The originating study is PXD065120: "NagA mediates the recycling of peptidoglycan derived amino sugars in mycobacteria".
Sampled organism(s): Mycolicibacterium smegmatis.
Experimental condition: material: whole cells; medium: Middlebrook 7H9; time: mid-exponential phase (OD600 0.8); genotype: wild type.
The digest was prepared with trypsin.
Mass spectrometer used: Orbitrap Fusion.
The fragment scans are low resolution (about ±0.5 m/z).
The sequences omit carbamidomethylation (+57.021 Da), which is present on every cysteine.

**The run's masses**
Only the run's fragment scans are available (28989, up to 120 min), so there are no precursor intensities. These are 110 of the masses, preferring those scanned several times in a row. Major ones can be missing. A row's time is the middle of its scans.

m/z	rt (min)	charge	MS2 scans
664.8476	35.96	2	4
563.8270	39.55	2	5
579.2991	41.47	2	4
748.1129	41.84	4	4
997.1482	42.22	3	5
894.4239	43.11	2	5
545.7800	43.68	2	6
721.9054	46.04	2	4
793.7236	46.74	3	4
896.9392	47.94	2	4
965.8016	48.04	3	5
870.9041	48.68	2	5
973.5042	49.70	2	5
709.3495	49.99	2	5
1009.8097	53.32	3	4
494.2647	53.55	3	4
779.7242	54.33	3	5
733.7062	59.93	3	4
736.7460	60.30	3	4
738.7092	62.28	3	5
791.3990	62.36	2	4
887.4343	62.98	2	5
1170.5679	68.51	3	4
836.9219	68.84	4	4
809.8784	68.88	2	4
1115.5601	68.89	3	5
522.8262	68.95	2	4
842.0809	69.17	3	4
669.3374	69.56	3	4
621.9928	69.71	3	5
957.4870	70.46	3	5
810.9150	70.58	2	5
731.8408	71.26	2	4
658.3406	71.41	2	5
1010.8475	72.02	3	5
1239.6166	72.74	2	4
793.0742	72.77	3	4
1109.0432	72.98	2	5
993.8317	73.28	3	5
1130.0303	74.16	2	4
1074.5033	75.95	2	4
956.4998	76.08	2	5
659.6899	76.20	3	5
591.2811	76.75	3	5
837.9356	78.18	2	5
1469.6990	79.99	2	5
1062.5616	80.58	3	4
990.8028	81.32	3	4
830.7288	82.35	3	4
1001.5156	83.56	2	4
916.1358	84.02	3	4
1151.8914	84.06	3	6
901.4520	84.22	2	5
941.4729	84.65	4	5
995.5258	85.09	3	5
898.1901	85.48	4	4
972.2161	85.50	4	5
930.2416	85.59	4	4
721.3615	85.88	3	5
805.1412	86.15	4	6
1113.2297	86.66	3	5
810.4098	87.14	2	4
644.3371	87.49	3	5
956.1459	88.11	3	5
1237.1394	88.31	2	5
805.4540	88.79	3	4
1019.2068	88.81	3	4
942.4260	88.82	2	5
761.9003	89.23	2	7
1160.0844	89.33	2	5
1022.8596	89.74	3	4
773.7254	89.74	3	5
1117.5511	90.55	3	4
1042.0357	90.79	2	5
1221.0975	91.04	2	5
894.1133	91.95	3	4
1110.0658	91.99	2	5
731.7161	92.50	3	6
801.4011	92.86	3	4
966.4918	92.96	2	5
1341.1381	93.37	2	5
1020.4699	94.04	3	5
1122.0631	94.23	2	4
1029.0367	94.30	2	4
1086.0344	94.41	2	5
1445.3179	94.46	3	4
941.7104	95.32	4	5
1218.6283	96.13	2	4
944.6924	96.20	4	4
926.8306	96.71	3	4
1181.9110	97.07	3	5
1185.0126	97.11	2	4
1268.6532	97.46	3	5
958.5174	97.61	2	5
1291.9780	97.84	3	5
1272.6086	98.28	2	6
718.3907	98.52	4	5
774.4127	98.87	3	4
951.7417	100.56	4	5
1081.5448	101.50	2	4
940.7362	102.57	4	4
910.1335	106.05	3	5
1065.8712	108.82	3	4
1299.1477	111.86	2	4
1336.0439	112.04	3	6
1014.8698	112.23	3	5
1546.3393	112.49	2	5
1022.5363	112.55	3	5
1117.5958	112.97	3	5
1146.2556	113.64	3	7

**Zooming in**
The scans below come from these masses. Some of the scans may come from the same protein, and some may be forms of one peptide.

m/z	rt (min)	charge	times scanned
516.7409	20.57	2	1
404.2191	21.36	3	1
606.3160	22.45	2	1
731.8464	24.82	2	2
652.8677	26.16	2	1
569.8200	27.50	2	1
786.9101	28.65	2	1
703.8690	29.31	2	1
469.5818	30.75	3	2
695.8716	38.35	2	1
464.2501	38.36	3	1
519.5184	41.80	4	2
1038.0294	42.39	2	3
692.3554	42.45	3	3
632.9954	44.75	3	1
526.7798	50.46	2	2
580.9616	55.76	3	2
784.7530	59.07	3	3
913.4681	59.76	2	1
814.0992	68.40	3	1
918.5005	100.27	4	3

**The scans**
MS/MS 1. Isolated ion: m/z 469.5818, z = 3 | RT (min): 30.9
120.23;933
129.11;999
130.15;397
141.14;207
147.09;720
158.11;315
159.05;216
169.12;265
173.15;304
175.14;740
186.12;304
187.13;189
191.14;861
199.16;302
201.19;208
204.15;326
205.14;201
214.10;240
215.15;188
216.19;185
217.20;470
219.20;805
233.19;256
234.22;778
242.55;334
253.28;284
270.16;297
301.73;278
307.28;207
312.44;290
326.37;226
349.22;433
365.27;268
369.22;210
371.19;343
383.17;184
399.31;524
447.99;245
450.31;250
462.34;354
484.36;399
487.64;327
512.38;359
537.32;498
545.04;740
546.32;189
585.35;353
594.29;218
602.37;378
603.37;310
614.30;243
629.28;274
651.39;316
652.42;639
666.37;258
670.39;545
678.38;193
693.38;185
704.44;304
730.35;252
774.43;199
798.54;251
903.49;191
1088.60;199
Assignments: 129.11 [y1-H2O] | 147.09 [y1] | 175.14 [y3 2+] | 234.22 [y2] | 253.28 [b2-NH3] | 270.16 [b2] | 307.28 [b5 2+] | 349.22 [y3] | 369.22 [y7 2+] | 371.19 [b7 2+ or a3] | 399.31 [b3] | 462.34 [y4] | 512.38 [b4] | 666.37 [y6] | 670.39 [b6] | 798.54 [b8]
Top hit: LRELTGAGM(+15.99)LDSK
Confidence: 99%
Runners-up: none in contention
From: Elongation factor Ts (tsf, A0QVB9)

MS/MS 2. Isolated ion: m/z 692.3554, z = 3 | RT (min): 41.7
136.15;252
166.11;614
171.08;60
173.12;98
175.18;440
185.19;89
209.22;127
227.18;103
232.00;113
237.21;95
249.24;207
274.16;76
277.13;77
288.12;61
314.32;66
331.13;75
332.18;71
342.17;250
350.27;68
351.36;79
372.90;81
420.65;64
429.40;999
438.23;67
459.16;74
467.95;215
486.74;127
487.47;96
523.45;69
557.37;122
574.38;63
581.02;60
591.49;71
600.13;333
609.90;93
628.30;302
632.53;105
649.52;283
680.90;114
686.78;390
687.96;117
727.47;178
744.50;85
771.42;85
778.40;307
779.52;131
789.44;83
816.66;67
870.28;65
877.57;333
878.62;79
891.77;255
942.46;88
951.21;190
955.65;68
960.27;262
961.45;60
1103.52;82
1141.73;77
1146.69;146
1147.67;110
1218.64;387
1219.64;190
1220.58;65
Assignments: 136.15 [immonium Y] | 166.11 [y2 2+] | 175.18 [y1] | 249.24 [a2] | 277.13 [b2] | 331.13 [y2] | 350.27 [a3] | 372.90 [y6 2+] | 429.40 [y7 2+] | 486.74 [y8 2+] | 557.37 [y4-NH3] | 574.38 [y4] | 600.13 [y10 2+] | 609.90 [b10 2+] | 649.52 [y11 2+] | 686.78 [parent-H2O 3+] | 727.47 [y6-NH3] | 744.50 [y6] | 771.42 [y13 2+] | 778.40 [b6] | 779.52 [b6 iso1] | 877.57 [b7] | 878.62 [b7 iso1] | 951.21 [b16 2+] | 1103.52 [b9] | 1218.64 [b10] | 1219.64 [b10 iso1]
Top hit: YLTREDVPEDIVANERR
Confidence: 99%
Runners-up: none in contention
From: Elongation factor Ts (tsf, A0QVB9)

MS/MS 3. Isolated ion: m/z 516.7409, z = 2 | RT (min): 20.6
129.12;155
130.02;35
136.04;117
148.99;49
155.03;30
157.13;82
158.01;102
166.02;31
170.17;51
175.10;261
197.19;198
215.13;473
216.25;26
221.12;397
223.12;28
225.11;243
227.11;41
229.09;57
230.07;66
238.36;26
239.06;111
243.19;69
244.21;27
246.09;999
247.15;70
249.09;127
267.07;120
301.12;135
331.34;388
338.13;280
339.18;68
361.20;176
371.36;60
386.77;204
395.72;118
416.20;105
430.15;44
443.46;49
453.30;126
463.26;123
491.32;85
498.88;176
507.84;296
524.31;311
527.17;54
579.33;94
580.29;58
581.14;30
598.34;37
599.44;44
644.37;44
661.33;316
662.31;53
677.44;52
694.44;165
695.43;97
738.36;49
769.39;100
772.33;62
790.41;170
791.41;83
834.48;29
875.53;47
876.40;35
Assignments: 136.04 [immonium Y] | 157.13 [y1-H2O] | 158.01 [y1-NH3] | 175.10 [y1] | 215.13 [a2] | 225.11 [b2-H2O] | 229.09 [y2-NH3] | 243.19 [b2] | 246.09 [y2] | 331.34 [y5 2+] | 361.20 [y3] | 395.72 [y6 2+] | 491.32 [b4-H2O] | 507.84 [parent-H2O 2+] | 524.31 [y4] | 661.33 [y5] | 662.31 [y5 iso1] | 769.39 [b6-H2O] | 772.33 [y6-H2O] | 790.41 [y6] | 791.41 [y6 iso1]
Top hit: EIEHYDAR
Confidence: 99%
Runners-up: none in contention
From: Glycerol-3-phosphate dehydrogenase (MSMEG_6761, A0R730)

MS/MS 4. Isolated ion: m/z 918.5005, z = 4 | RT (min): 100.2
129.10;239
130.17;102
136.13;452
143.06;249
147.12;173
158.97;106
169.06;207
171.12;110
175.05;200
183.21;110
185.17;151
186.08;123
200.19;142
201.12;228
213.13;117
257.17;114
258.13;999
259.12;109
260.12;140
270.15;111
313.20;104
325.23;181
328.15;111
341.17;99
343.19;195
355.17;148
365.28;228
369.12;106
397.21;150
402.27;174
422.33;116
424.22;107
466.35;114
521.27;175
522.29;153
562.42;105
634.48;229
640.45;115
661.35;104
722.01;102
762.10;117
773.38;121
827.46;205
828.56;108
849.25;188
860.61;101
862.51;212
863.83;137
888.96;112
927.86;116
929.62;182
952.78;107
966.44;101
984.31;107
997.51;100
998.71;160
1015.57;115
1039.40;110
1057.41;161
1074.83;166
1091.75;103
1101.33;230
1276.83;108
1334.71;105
Assignments: 129.10 [y1-H2O] | 136.13 [immonium Y] | 143.06 [b2] | 147.12 [y1] | 258.13 [b3] | 260.12 [y2] | 313.20 [y3-H2O] | 343.19 [a4] | 402.27 [y4] | 827.46 [y8] | 828.56 [y8 iso1] | 997.51 [y10] | 1039.40 [y21 2+] | 1074.83 [y22 2+] | 1276.83 [y13] | 1334.71 [y26 2+]
Top hit: AADLPPAVGVLVEYQAGDADKGKEAAHAVALQIAALK
Confidence: 90%
Runners-up: none in contention
From: Elongation factor Ts (tsf, A0QVB9)

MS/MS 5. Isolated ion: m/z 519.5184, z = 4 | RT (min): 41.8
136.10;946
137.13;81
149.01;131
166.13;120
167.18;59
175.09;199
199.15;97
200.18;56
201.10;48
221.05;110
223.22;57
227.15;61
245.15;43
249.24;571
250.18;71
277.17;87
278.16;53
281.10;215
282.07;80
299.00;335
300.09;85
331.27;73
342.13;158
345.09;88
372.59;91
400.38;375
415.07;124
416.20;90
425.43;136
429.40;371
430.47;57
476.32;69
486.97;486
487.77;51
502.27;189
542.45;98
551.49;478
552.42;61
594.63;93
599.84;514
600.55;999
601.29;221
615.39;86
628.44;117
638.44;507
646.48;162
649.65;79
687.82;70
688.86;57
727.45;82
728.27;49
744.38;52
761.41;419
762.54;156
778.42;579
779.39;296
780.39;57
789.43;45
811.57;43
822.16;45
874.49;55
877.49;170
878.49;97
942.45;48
Same neutral mass as scan 2, in a different charge state and at about the same time. Recurring here: scan 2's y1, y2, y2 2+, y6, y7 2+, y8 2+, y10 2+ and y11 2+.
Assignments: 136.10 [immonium Y] | 166.13 [y2 2+] | 175.09 [y1] | 249.24 [a2] | 277.17 [b2] | 331.27 [y2] | 400.38 [y10 3+] | 429.40 [y7 2+] | 486.97 [y8 2+] | 542.45 [y9-H2O 2+] | 551.49 [y9 2+] | 599.84 [y10 2+] | 628.44 [y5-NH3 or b16-H2O 3+] | 638.44 [y16 3+] | 649.65 [y11 2+] | 727.45 [y6-NH3] | 728.27 [y6-NH3 iso1] | 744.38 [y6] | 761.41 [b6-NH3] | 762.54 [b6-NH3 iso1] | 778.42 [b6] | 779.39 [b6 iso1] | 877.49 [b7] | 878.49 [b7 iso1]
Top hit: YLTREDVPEDIVANERR
Confidence: 99%
Runners-up: none in contention
From: Elongation factor Ts (tsf, A0QVB9)

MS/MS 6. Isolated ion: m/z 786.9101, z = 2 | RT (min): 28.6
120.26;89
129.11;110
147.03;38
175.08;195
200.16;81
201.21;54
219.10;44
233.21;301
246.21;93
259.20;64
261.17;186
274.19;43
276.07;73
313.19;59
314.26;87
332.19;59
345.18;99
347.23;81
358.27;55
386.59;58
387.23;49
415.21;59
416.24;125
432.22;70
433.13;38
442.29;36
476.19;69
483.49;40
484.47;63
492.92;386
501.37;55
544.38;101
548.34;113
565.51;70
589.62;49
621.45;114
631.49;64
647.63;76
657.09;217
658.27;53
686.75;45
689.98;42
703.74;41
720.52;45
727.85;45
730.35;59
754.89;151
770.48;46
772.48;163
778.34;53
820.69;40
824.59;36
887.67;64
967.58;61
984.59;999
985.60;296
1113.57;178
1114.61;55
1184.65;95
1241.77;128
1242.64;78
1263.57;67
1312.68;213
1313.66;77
Assignments: 120.26 [immonium F] | 175.08 [y1] | 233.21 [a2] | 261.17 [b2] | 274.19 [y2] | 314.26 [b3-H2O] | 332.19 [b3] | 345.18 [y3] | 416.24 [y4] | 432.22 [a5] | 442.29 [b5-H2O] | 492.92 [y9 2+] | 544.38 [y5] | 548.34 [y10-H2O 2+] | 621.45 [y12 2+] | 657.09 [y13 2+] | 730.35 [y14 2+] | 772.48 [y7] | 967.58 [y9-NH3] | 984.59 [y9] | 985.60 [y9 iso1] | 1113.57 [y10] | 1114.61 [y10 iso1] | 1184.65 [y11] | 1241.77 [y12] | 1242.64 [y12 iso1] | 1312.68 [y13] | 1313.66 [y13 iso1]
Top hit: LFAGAEPDNNKAAVR
Confidence: 99%
Runners-up: none in contention
From: Alanine and proline-rich secreted protein Apa (MSMEG_3618, A0QYD3)

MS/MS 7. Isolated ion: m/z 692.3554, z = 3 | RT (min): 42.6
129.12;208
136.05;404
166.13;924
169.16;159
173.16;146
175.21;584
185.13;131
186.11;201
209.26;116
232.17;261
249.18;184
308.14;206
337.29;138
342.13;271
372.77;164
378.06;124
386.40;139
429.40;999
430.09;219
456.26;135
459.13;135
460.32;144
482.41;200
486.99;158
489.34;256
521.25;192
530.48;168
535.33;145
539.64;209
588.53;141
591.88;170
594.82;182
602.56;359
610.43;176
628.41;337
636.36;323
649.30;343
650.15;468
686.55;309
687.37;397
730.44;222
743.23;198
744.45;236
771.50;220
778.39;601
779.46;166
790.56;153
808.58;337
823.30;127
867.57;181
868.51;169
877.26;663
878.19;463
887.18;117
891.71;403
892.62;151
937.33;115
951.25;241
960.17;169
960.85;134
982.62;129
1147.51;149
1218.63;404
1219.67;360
The same precursor as scan 2. Recurring here: scan 2's y1, y2 2+, y6, y6 2+, y7 2+, y8 2+, y11 2+ and y13 2+.
Assignments: 136.05 [immonium Y] | 166.13 [y2 2+] | 175.21 [y1] | 249.18 [a2] | 372.77 [y6 2+] | 429.40 [y7 2+] | 460.32 [y3] | 486.99 [y8 2+] | 649.30 [y11 2+] | 686.55 [parent-H2O 3+] | 744.45 [y6] | 771.50 [y13 2+] | 778.39 [b6] | 779.46 [b6 iso1] | 808.58 [b14 2+] | 951.25 [b16 2+] | 1218.63 [b10] | 1219.67 [b10 iso1]
Top hit: YLTREDVPEDIVANERR
Confidence: 99%
Runners-up: none in contention
From: Elongation factor Ts (tsf, A0QVB9)

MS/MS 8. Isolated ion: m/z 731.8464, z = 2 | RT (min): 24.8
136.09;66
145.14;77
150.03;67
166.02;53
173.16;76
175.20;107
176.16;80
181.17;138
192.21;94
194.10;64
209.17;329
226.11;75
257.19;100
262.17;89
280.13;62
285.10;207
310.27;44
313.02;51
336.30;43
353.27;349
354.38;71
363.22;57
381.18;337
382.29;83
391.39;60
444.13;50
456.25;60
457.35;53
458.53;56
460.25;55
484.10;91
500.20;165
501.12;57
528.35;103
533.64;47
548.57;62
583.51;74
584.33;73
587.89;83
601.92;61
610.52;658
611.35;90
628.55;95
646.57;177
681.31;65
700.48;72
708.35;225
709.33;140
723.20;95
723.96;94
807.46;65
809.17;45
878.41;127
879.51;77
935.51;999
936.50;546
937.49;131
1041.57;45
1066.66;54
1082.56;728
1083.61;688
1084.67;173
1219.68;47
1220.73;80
Assignments: 145.14 [a2] | 173.16 [b2] | 175.20 [y1] | 226.11 [b3-H2O] | 353.27 [a4] | 381.18 [b4] | 382.29 [b4 iso1] | 460.25 [y4-NH3] | 528.35 [b5] | 610.52 [y11 2+] | 681.31 [y13 2+] | 708.35 [y6] | 723.20 [parent-H2O 2+] | 807.46 [y7] | 878.41 [y8] | 879.51 [y8 iso1] | 935.51 [y9] | 936.50 [y9 iso1] | 1082.56 [y10] | 1219.68 [y11]
Top hit: TAAHFGAVCANSTR
Confidence: 99%
Runners-up: none in contention
From: Glycerol-3-phosphate dehydrogenase (MSMEG_6761, A0R730)

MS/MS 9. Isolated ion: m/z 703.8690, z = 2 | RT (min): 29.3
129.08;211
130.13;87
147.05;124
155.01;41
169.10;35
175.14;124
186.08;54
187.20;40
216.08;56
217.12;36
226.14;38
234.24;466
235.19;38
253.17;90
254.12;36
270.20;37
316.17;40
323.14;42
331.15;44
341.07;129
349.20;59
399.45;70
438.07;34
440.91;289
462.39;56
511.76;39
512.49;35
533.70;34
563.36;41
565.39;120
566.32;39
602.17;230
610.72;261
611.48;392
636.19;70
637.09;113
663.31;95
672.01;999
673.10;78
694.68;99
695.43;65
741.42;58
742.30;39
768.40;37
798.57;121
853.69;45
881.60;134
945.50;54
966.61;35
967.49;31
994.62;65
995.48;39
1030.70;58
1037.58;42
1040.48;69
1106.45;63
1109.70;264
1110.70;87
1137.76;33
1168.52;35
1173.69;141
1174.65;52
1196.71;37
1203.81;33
Same neutral mass as scan 1, in a different charge state, but 2 min earlier. Shared peaks include that scan's b2, b3, b4, b8, y1, y2, y3 and y4.
Assignments: 147.05 [y1] | 234.24 [y2] | 253.17 [b2-NH3] | 270.20 [b2] | 331.15 [y3-H2O] | 349.20 [y3] | 399.45 [b3] | 462.39 [y4] | 512.49 [b4] | 741.42 [b7] | 798.57 [b8] | 945.50 [b9] | 1030.70 [a10] | 1137.76 [y11] | 1173.69 [b11] | 1174.65 [b11 iso1]
Top hit: LRELTGAGM(+15.99)LDSK
Confidence: 99%
Runners-up: none in contention
From: Elongation factor Ts (tsf, A0QVB9)

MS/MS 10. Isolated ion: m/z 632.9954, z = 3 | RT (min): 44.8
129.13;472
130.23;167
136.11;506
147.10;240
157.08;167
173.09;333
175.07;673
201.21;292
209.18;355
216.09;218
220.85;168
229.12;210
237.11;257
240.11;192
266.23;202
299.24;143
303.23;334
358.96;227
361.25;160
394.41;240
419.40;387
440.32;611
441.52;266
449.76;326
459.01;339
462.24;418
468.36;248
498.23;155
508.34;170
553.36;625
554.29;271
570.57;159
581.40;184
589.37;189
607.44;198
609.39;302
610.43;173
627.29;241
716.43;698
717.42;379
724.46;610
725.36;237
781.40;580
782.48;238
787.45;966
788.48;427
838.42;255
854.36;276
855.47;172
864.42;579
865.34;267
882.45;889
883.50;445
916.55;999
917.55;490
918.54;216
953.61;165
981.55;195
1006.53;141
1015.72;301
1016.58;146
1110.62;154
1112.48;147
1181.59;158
Assignments: 129.13 [a1] | 136.11 [immonium Y] | 157.08 [y1-H2O] | 175.07 [y1] | 220.85 [y3 2+] | 299.24 [b3] | 303.23 [y2] | 358.96 [y5 2+] | 394.41 [y6 2+] | 440.32 [y3] | 459.01 [y7 2+] | 462.24 [b4] | 508.34 [y8 2+] | 553.36 [y4] | 554.29 [y4 iso1] | 581.40 [a5 or y15 3+] | 609.39 [b5] | 627.29 [parent-H2O 3+] | 716.43 [y5] | 717.42 [y5 iso1] | 724.46 [b6] | 725.36 [b6 iso1] | 781.40 [b7] | 782.48 [b7 iso1] | 787.45 [y6] | 788.48 [y6 iso1] | 882.45 [b8] | 883.50 [b8 iso1] | 916.55 [y7] | 917.55 [y7 iso1] | 981.55 [b9] | 1015.72 [y8] | 1016.58 [y8 iso1] | 1110.62 [b10] | 1181.59 [b11]
Top hit: RAAYFDGTVEAYLHKR
Confidence: 99%
Runners-up: none in contention
From: Elongation factor Ts (tsf, A0QVB9)

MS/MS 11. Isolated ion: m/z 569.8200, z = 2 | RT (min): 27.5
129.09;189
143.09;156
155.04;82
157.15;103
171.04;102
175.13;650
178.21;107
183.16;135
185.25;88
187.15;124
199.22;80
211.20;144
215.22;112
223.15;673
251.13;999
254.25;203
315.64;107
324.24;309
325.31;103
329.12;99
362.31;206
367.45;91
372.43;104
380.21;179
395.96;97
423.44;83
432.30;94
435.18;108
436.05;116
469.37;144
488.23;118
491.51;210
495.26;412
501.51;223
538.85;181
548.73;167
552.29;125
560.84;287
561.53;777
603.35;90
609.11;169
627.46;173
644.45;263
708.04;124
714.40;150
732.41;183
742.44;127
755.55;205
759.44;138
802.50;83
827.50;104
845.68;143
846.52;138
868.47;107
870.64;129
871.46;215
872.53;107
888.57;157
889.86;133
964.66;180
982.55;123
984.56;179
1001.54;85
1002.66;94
Assignments: 157.15 [y1-H2O] | 175.13 [y1] | 223.15 [a2] | 251.13 [b2] | 380.21 [b3] | 432.30 [y3] | 495.26 [b4] | 501.51 [y8 2+] | 560.84 [parent-H2O 2+] | 627.46 [y5-NH3] | 644.45 [y5] | 742.44 [y6-NH3] | 759.44 [y6] | 871.46 [y7-NH3] | 872.53 [y7-NH3 iso1] | 888.57 [y7] | 964.66 [b8] | 984.56 [y8-NH3] | 1001.54 [y8]
Top hit: HLEDVLTRR
Confidence: 99%
Runners-up: none in contention
From: Glycerol-3-phosphate dehydrogenase (MSMEG_6761, A0R730)

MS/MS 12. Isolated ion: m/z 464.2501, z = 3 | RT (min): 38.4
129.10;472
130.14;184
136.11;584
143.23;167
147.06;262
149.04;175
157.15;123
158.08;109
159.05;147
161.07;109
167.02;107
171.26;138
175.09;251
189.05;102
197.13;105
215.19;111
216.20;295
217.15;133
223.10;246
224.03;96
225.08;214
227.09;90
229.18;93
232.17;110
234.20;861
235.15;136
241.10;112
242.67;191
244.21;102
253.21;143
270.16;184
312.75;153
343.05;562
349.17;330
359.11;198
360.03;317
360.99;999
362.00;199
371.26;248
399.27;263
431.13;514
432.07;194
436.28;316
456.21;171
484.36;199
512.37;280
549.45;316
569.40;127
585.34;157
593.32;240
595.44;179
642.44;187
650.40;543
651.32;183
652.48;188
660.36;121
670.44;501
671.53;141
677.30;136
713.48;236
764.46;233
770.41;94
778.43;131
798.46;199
Against scan 9, the neutral mass is about 15.99 Da lighter. The peaks in common include scan 9's b2, b3, b4, b8, y1, y2 and y3.
Assignments: 129.10 [y1-H2O] | 147.06 [y1] | 216.20 [y2-H2O] | 234.20 [y2] | 253.21 [b2-NH3] | 270.16 [b2] | 349.17 [y3] | 360.99 [y7 2+] | 371.26 [a3 or b7 2+] | 399.27 [b3] | 484.36 [a4] | 512.37 [b4] | 593.32 [y5] | 650.40 [y6] | 651.32 [y6 iso1] | 670.44 [b6] | 671.53 [b6 iso1] | 778.43 [y8] | 798.46 [b8]
Top hit: LRELTGAGMLDSK
Confidence: 99%
Runners-up: none in contention
From: Elongation factor Ts (tsf, A0QVB9)

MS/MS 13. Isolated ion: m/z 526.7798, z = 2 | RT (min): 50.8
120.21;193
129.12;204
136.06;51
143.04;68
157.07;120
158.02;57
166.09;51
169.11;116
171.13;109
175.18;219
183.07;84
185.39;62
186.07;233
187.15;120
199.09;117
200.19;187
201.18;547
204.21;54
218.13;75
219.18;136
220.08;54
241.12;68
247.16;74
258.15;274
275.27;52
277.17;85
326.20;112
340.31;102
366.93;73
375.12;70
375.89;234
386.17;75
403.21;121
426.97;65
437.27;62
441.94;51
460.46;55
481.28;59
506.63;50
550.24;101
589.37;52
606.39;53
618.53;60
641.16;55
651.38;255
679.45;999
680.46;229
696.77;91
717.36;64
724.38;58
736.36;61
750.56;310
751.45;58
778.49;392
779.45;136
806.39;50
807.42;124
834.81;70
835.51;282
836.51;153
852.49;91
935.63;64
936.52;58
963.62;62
Assignments: 200.19 [y2-H2O] | 201.18 [y2-NH3] | 218.13 [y2] | 219.18 [a2] | 247.16 [b2] | 258.15 [y3-NH3] | 275.27 [y3] | 340.31 [b5 2+] | 386.17 [b3-NH3] | 403.21 [b3] | 550.24 [b4] | 651.38 [a5] | 679.45 [b5] | 680.46 [b5 iso1] | 778.49 [b6] | 779.45 [b6 iso1] | 806.39 [y7] | 835.51 [b7] | 836.51 [b7 iso1] | 935.63 [a8] | 963.62 [b8]
Top hit: FVRFEVGQA
Confidence: 99%
Runners-up: none in contention
From: Elongation factor Ts (tsf, A0QVB9)

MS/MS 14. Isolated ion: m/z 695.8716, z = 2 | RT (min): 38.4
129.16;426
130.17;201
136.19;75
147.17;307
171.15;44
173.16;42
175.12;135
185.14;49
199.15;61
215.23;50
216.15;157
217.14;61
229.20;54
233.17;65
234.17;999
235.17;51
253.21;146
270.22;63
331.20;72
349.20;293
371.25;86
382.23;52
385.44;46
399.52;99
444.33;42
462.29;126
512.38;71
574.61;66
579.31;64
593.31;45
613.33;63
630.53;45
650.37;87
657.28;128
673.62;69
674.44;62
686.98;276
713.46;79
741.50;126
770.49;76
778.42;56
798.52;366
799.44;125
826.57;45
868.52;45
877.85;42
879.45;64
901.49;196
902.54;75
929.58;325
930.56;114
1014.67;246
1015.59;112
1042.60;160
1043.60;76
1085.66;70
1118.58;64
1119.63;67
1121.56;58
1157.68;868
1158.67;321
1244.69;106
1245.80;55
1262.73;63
The same neutral mass as scan 12, in a different charge state and at about the same time. Recurring here: that scan's b4, b8, y1, y2, y3, y5, y6 and y8.
Assignments: 129.16 [y1-H2O] | 147.17 [y1] | 216.15 [y2-H2O] | 234.17 [y2] | 253.21 [b2-NH3] | 270.22 [b2] | 331.20 [y3-H2O] | 349.20 [y3] | 371.25 [a3] | 382.23 [b3-NH3] | 444.33 [y4-H2O] | 462.29 [y4] | 512.38 [b4] | 593.31 [y5] | 613.33 [b5] | 650.37 [y6] | 686.98 [parent-H2O 2+] | 713.46 [a7] | 741.50 [b7] | 770.49 [a8] | 778.42 [y8] | 798.52 [b8] | 799.44 [b8 iso1] | 879.45 [y9] | 901.49 [a9] | 929.58 [b9] | 930.56 [b9 iso1] | 1014.67 [a10] | 1042.60 [b10] | 1043.60 [b10 iso1] | 1121.56 [y11] | 1157.68 [b11] | 1158.67 [b11 iso1] | 1244.69 [b12] | 1245.80 [b12 iso1]
Top hit: LRELTGAGMLDSK
Confidence: 99%
Runners-up: none in contention
From: Elongation factor Ts (tsf, A0QVB9)

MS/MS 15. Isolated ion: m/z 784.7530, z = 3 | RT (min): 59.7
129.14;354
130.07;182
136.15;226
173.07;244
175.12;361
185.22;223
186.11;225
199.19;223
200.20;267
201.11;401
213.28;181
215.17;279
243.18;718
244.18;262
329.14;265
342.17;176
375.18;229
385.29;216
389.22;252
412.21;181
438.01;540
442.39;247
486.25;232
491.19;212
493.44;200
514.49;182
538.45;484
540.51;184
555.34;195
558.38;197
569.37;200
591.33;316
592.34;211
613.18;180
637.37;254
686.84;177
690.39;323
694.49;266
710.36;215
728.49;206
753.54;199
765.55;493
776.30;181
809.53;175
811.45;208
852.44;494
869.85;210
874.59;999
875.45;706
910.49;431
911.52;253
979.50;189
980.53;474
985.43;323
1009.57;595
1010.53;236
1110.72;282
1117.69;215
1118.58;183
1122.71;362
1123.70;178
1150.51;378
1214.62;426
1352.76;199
Assignments: 129.14 [y1-H2O] | 136.15 [immonium Y] | 173.07 [a2] | 201.11 [b2] | 389.22 [y3 or y7 2+] | 438.01 [y8 2+] | 486.25 [y4-H2O] | 591.33 [y5] | 690.39 [y6] | 811.45 [b7] | 874.59 [y8] | 875.45 [y8 iso1] | 910.49 [b8] | 911.52 [b8 iso1] | 1009.57 [b9] | 1010.53 [b9 iso1] | 1117.69 [y10] | 1118.58 [y10 iso1] | 1122.71 [b10] | 1123.70 [b10 iso1]
Top hit: VTGFYKDVVLLDQPSVSDNKK
Confidence: 98%
Runners-up: none in contention
From: Elongation factor Ts (tsf, A0QVB9)

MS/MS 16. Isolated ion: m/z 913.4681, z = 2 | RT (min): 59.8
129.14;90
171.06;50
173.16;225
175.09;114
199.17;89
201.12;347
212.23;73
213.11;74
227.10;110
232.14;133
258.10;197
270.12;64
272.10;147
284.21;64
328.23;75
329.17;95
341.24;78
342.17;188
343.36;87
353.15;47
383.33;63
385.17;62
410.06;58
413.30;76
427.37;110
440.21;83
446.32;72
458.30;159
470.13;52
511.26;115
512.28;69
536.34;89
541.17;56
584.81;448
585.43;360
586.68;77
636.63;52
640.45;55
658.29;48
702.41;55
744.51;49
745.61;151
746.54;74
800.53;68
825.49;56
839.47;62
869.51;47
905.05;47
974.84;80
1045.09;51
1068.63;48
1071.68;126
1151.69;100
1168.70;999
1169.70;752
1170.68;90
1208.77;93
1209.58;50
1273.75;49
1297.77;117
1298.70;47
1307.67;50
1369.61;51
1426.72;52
Assignments: 173.16 [a2] | 175.09 [y1] | 201.12 [b2] | 232.14 [y2] | 272.10 [b3] | 328.23 [y3-NH3] | 383.33 [b4-H2O] | 440.21 [b5-H2O] | 458.30 [b5 or y4] | 511.26 [b6-H2O] | 536.34 [y10 2+] | 584.81 [y11 2+] | 658.29 [b7] | 745.61 [y7] | 746.54 [y7 iso1] | 1071.68 [y10] | 1151.69 [y11-NH3] | 1168.70 [y11] | 1169.70 [y11 iso1] | 1297.77 [y12] | 1298.70 [y12 iso1]
Top hit: TVAEGAEPPNDTSVLLGR
Confidence: 99%
Runners-up: none in contention
From: Alanine and proline-rich secreted protein Apa (MSMEG_3618, A0QYD3)

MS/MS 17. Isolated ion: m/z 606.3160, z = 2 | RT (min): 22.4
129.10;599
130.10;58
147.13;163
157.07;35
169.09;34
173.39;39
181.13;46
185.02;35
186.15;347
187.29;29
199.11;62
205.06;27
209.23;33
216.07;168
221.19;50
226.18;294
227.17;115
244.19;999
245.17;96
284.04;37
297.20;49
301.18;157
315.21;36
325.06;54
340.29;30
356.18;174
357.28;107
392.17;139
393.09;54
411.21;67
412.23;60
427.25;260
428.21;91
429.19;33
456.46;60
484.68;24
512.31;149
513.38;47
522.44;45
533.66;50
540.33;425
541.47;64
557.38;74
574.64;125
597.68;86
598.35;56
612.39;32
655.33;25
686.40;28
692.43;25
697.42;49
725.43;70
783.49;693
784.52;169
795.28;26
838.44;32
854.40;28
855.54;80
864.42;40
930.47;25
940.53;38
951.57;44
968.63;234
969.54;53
Assignments: 129.10 [y1-H2O] | 147.13 [y1] | 216.07 [a2] | 226.18 [b2-H2O or y2-H2O] | 244.19 [y2 or b2] | 301.18 [b3] | 340.29 [y3-NH3] | 357.28 [y3] | 411.21 [b4-H2O] | 456.46 [y8 2+] | 540.33 [y5-NH3 or y10-H2O 2+] | 557.38 [y5] | 597.68 [parent-H2O 2+] | 655.33 [b6] | 686.40 [y6] | 783.49 [y7] | 784.52 [y7 iso1] | 838.44 [b8-NH3] | 855.54 [b8] | 940.53 [a9] | 968.63 [y9] | 969.54 [y9 iso1]
Top hit: NEGKPEQ(+0.98)ALPK
Confidence: 99%
Runners-up: none in contention
From: Elongation factor Ts (tsf, A0QVB9)

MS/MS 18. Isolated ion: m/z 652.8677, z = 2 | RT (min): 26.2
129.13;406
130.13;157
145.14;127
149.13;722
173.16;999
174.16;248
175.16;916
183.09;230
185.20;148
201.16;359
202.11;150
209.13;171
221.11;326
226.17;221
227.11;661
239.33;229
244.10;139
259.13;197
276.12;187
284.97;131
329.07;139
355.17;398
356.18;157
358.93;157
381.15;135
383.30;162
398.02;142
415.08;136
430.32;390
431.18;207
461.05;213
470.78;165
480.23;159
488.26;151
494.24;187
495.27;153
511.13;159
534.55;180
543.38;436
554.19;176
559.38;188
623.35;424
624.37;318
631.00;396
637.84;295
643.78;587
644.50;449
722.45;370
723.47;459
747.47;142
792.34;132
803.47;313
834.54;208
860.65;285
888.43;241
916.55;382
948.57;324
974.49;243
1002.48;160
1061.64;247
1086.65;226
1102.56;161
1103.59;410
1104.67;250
Assignments: 175.16 [y1] | 226.17 [b2-H2O] | 227.11 [b2-NH3] | 244.10 [b2] | 259.13 [y2-NH3] | 276.12 [y2] | 559.38 [y5] | 643.78 [parent-H2O 2+] | 747.47 [y7] | 803.47 [b8] | 834.54 [y8] | 916.55 [b9] | 948.57 [y9] | 1061.64 [y10]
Top hit: SRINSSTGIITR
Confidence: 99%
Runners-up: none in contention
From: Glycerol-3-phosphate dehydrogenase (MSMEG_6761, A0R730)

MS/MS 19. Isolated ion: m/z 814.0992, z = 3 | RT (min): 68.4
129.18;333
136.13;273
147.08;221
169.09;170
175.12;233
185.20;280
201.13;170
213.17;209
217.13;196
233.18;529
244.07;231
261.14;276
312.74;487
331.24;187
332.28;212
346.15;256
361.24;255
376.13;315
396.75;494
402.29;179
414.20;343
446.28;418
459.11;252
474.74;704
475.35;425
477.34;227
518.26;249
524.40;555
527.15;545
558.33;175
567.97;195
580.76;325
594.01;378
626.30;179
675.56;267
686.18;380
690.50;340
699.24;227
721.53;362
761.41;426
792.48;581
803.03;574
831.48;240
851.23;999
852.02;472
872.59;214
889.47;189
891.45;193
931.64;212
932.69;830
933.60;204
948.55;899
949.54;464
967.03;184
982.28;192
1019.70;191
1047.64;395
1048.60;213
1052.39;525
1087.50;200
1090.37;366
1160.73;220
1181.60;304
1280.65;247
Assignments: 129.18 [a1] | 136.13 [immonium Y] | 147.08 [y1] | 312.74 [b6 2+] | 332.28 [y3] | 361.24 [b7 2+] | 396.75 [b8 2+] | 414.20 [b4] | 446.28 [b9 2+] | 474.74 [b10 2+] | 518.26 [y5] | 524.40 [b11 2+] | 580.76 [b12 2+] | 690.50 [y7] | 721.53 [b7] | 761.41 [y8] | 792.48 [b8] | 831.48 [b16-H2O 2+] | 889.47 [y9] | 891.45 [b9] | 948.55 [b10] | 949.54 [b10 iso1] | 1047.64 [b11] | 1048.60 [b11 iso1] | 1052.39 [y10] | 1160.73 [b12] | 1181.60 [y11] | 1280.65 [y12]
Top hit: RAADLPPAVGVLVEYQAGDADKGK
Confidence: 99%
Runners-up: none in contention
From: Elongation factor Ts (tsf, A0QVB9)

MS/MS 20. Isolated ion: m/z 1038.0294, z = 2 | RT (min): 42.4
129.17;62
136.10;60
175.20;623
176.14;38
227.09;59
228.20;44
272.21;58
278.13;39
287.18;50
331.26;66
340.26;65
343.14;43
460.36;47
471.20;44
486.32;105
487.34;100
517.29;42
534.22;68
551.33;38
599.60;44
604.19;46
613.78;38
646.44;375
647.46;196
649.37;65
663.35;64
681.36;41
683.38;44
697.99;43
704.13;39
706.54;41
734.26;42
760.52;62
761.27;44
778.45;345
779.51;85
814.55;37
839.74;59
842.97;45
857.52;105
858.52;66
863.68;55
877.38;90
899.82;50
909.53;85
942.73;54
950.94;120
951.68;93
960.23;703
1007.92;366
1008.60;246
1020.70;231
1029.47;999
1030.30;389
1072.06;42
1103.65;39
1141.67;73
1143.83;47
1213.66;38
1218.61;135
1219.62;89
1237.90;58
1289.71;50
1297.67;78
The same neutral mass as scan 2, in a different charge state. The peaks in common include scan 2's b6, b7, b9, b10, b16 2+, y1, y2 and y11 2+.
Assignments: 175.20 [y1] | 331.26 [y2] | 460.36 [y3] | 517.29 [b4-NH3] | 534.22 [b4] | 551.33 [y9 2+] | 646.44 [b5-NH3] | 647.46 [b5-NH3 iso1] | 649.37 [y11 2+] | 663.35 [b5] | 760.52 [b6-H2O] | 778.45 [b6] | 779.51 [b6 iso1] | 857.52 [y7] | 858.52 [y7 iso1] | 877.38 [b7] | 950.94 [b16 2+] | 1029.47 [parent-H2O 2+] | 1103.65 [b9] | 1218.61 [b10] | 1219.62 [b10 iso1] | 1297.67 [y11]
Top hit: YLTREDVPEDIVANERR
Confidence: 99%
Runners-up: none in contention
From: Elongation factor Ts (tsf, A0QVB9)

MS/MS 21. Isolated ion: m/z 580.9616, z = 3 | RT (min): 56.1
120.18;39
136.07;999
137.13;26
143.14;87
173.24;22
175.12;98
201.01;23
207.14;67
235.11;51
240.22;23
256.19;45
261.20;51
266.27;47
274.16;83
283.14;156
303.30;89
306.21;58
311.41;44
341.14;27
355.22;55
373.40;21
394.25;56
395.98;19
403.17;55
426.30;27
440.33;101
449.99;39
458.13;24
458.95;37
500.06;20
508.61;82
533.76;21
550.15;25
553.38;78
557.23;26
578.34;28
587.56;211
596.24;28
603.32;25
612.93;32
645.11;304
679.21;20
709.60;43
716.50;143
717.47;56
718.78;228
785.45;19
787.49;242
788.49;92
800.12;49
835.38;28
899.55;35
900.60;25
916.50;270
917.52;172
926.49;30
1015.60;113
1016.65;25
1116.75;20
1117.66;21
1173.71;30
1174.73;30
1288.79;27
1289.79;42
Compared with scan 10, the neutral mass is about 156.10 Da lighter. The peaks in common include that scan's y4, y5, y6, y6 2+, y7, y7 2+, y8 and y8 2+. Moved by the same mass: that scan's b3 to 143.14 (b2 here), b4 to 306.21 (b3 here).
Assignments: 120.18 [immonium F] | 136.07 [immonium Y] | 143.14 [b2] | 175.12 [y1] | 303.30 [y2] | 306.21 [b3] | 394.25 [y6 2+] | 440.33 [y3] | 458.95 [y7 2+] | 508.61 [y8 2+] | 553.38 [y4] | 587.56 [y10 2+] | 645.11 [y11 2+] | 716.50 [y5] | 717.47 [y5 iso1] | 718.78 [y12 2+] | 787.49 [y6] | 788.49 [y6 iso1] | 800.12 [y13 2+] | 835.38 [y14 2+] | 899.55 [y7-NH3] | 900.60 [y7-NH3 iso1] | 916.50 [y7] | 917.52 [y7 iso1] | 1015.60 [y8] | 1016.65 [y8 iso1] | 1116.75 [y9] | 1173.71 [y10] | 1288.79 [y11]
Top hit: AAYFDGTVEAYLHKR
Confidence: 99%
Runners-up: none in contention
From: Elongation factor Ts (tsf, A0QVB9)

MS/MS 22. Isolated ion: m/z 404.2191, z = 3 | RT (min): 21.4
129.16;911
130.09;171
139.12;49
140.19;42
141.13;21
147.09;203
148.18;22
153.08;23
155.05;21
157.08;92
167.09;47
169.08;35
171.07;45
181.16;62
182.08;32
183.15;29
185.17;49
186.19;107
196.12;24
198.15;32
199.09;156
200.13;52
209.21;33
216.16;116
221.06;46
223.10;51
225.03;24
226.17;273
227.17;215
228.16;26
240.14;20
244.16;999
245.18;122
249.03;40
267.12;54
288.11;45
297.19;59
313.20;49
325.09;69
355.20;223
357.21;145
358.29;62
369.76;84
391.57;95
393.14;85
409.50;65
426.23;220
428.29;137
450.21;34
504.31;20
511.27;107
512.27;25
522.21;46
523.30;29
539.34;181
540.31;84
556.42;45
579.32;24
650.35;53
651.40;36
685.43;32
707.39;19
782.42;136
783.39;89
Assignments: 129.16 [y1-H2O] | 147.09 [y1] | 216.16 [a2] | 226.17 [y2-H2O or b2-H2O] | 244.16 [y2] | 357.21 [y3] | 391.57 [y7 2+] | 428.29 [y4] | 539.34 [y5-NH3] | 540.31 [y5-NH3 iso1] | 556.42 [y5] | 685.43 [y6] | 782.42 [y7]
Top hit: NEGKPEQALPK
Confidence: 99%
Runners-up: none in contention
From: Elongation factor Ts (tsf, A0QVB9)

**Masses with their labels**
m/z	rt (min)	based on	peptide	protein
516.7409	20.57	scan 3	EIEHYDAR	Glycerol-3-phosphate dehydrogenase (A0R730)
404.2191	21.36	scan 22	NEGKPEQALPK	tsf
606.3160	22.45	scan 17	NEGKPEQ(+0.98)ALPK	tsf
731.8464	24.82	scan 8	TAAHFGAVCANSTR	Glycerol-3-phosphate dehydrogenase (A0R730)
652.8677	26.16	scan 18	SRINSSTGIITR	Glycerol-3-phosphate dehydrogenase (A0R730)
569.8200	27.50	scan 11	HLEDVLTRR	Glycerol-3-phosphate dehydrogenase (A0R730)
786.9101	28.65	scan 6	LFAGAEPDNNKAAVR	Alanine and proline-rich secreted protein Apa (A0QYD3)
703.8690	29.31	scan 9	LRELTGAGM(+15.99)LDSK	tsf
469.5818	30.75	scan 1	LRELTGAGM(+15.99)LDSK	tsf
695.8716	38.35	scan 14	LRELTGAGMLDSK	tsf
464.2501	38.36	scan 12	LRELTGAGMLDSK	tsf
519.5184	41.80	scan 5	YLTREDVPEDIVANERR	tsf
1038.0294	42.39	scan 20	YLTREDVPEDIVANERR	tsf
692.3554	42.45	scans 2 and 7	YLTREDVPEDIVANERR	tsf
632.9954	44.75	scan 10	RAAYFDGTVEAYLHKR	tsf
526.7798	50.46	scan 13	FVRFEVGQA	tsf
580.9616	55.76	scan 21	AAYFDGTVEAYLHKR	tsf
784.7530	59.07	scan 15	VTGFYKDVVLLDQPSVSDNKK	tsf
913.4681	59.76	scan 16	TVAEGAEPPNDTSVLLGR	Alanine and proline-rich secreted protein Apa (A0QYD3)
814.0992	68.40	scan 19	RAADLPPAVGVLVEYQAGDADKGK	tsf
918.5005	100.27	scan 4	AADLPPAVGVLVEYQAGDADKGKEAAHAVALQIAALK	tsf

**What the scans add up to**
- Scans 1, 2, 4, 5, 7, 9, 10, 12, 13, 14, 15, 17, 19, 20, 21 and 22: 9 peptides of Elongation factor Ts (tsf, A0QVB9). These scans cover residues 12-24, 136-188, 191-207, 215-225, 231-251 and 267-275 of its 275 residues.
- Scans 3, 8, 11 and 18: 4 peptides of Glycerol-3-phosphate dehydrogenase (MSMEG_6761, A0R730). These scans cover residues 184-197, 265-276, 485-493 and 529-536 of its 568 residues.
- Scans 6 and 16: 2 peptides of Alanine and proline-rich secreted protein Apa (MSMEG_3618, A0QYD3). These scans cover residues 166-183 and 188-202 of its 353 residues.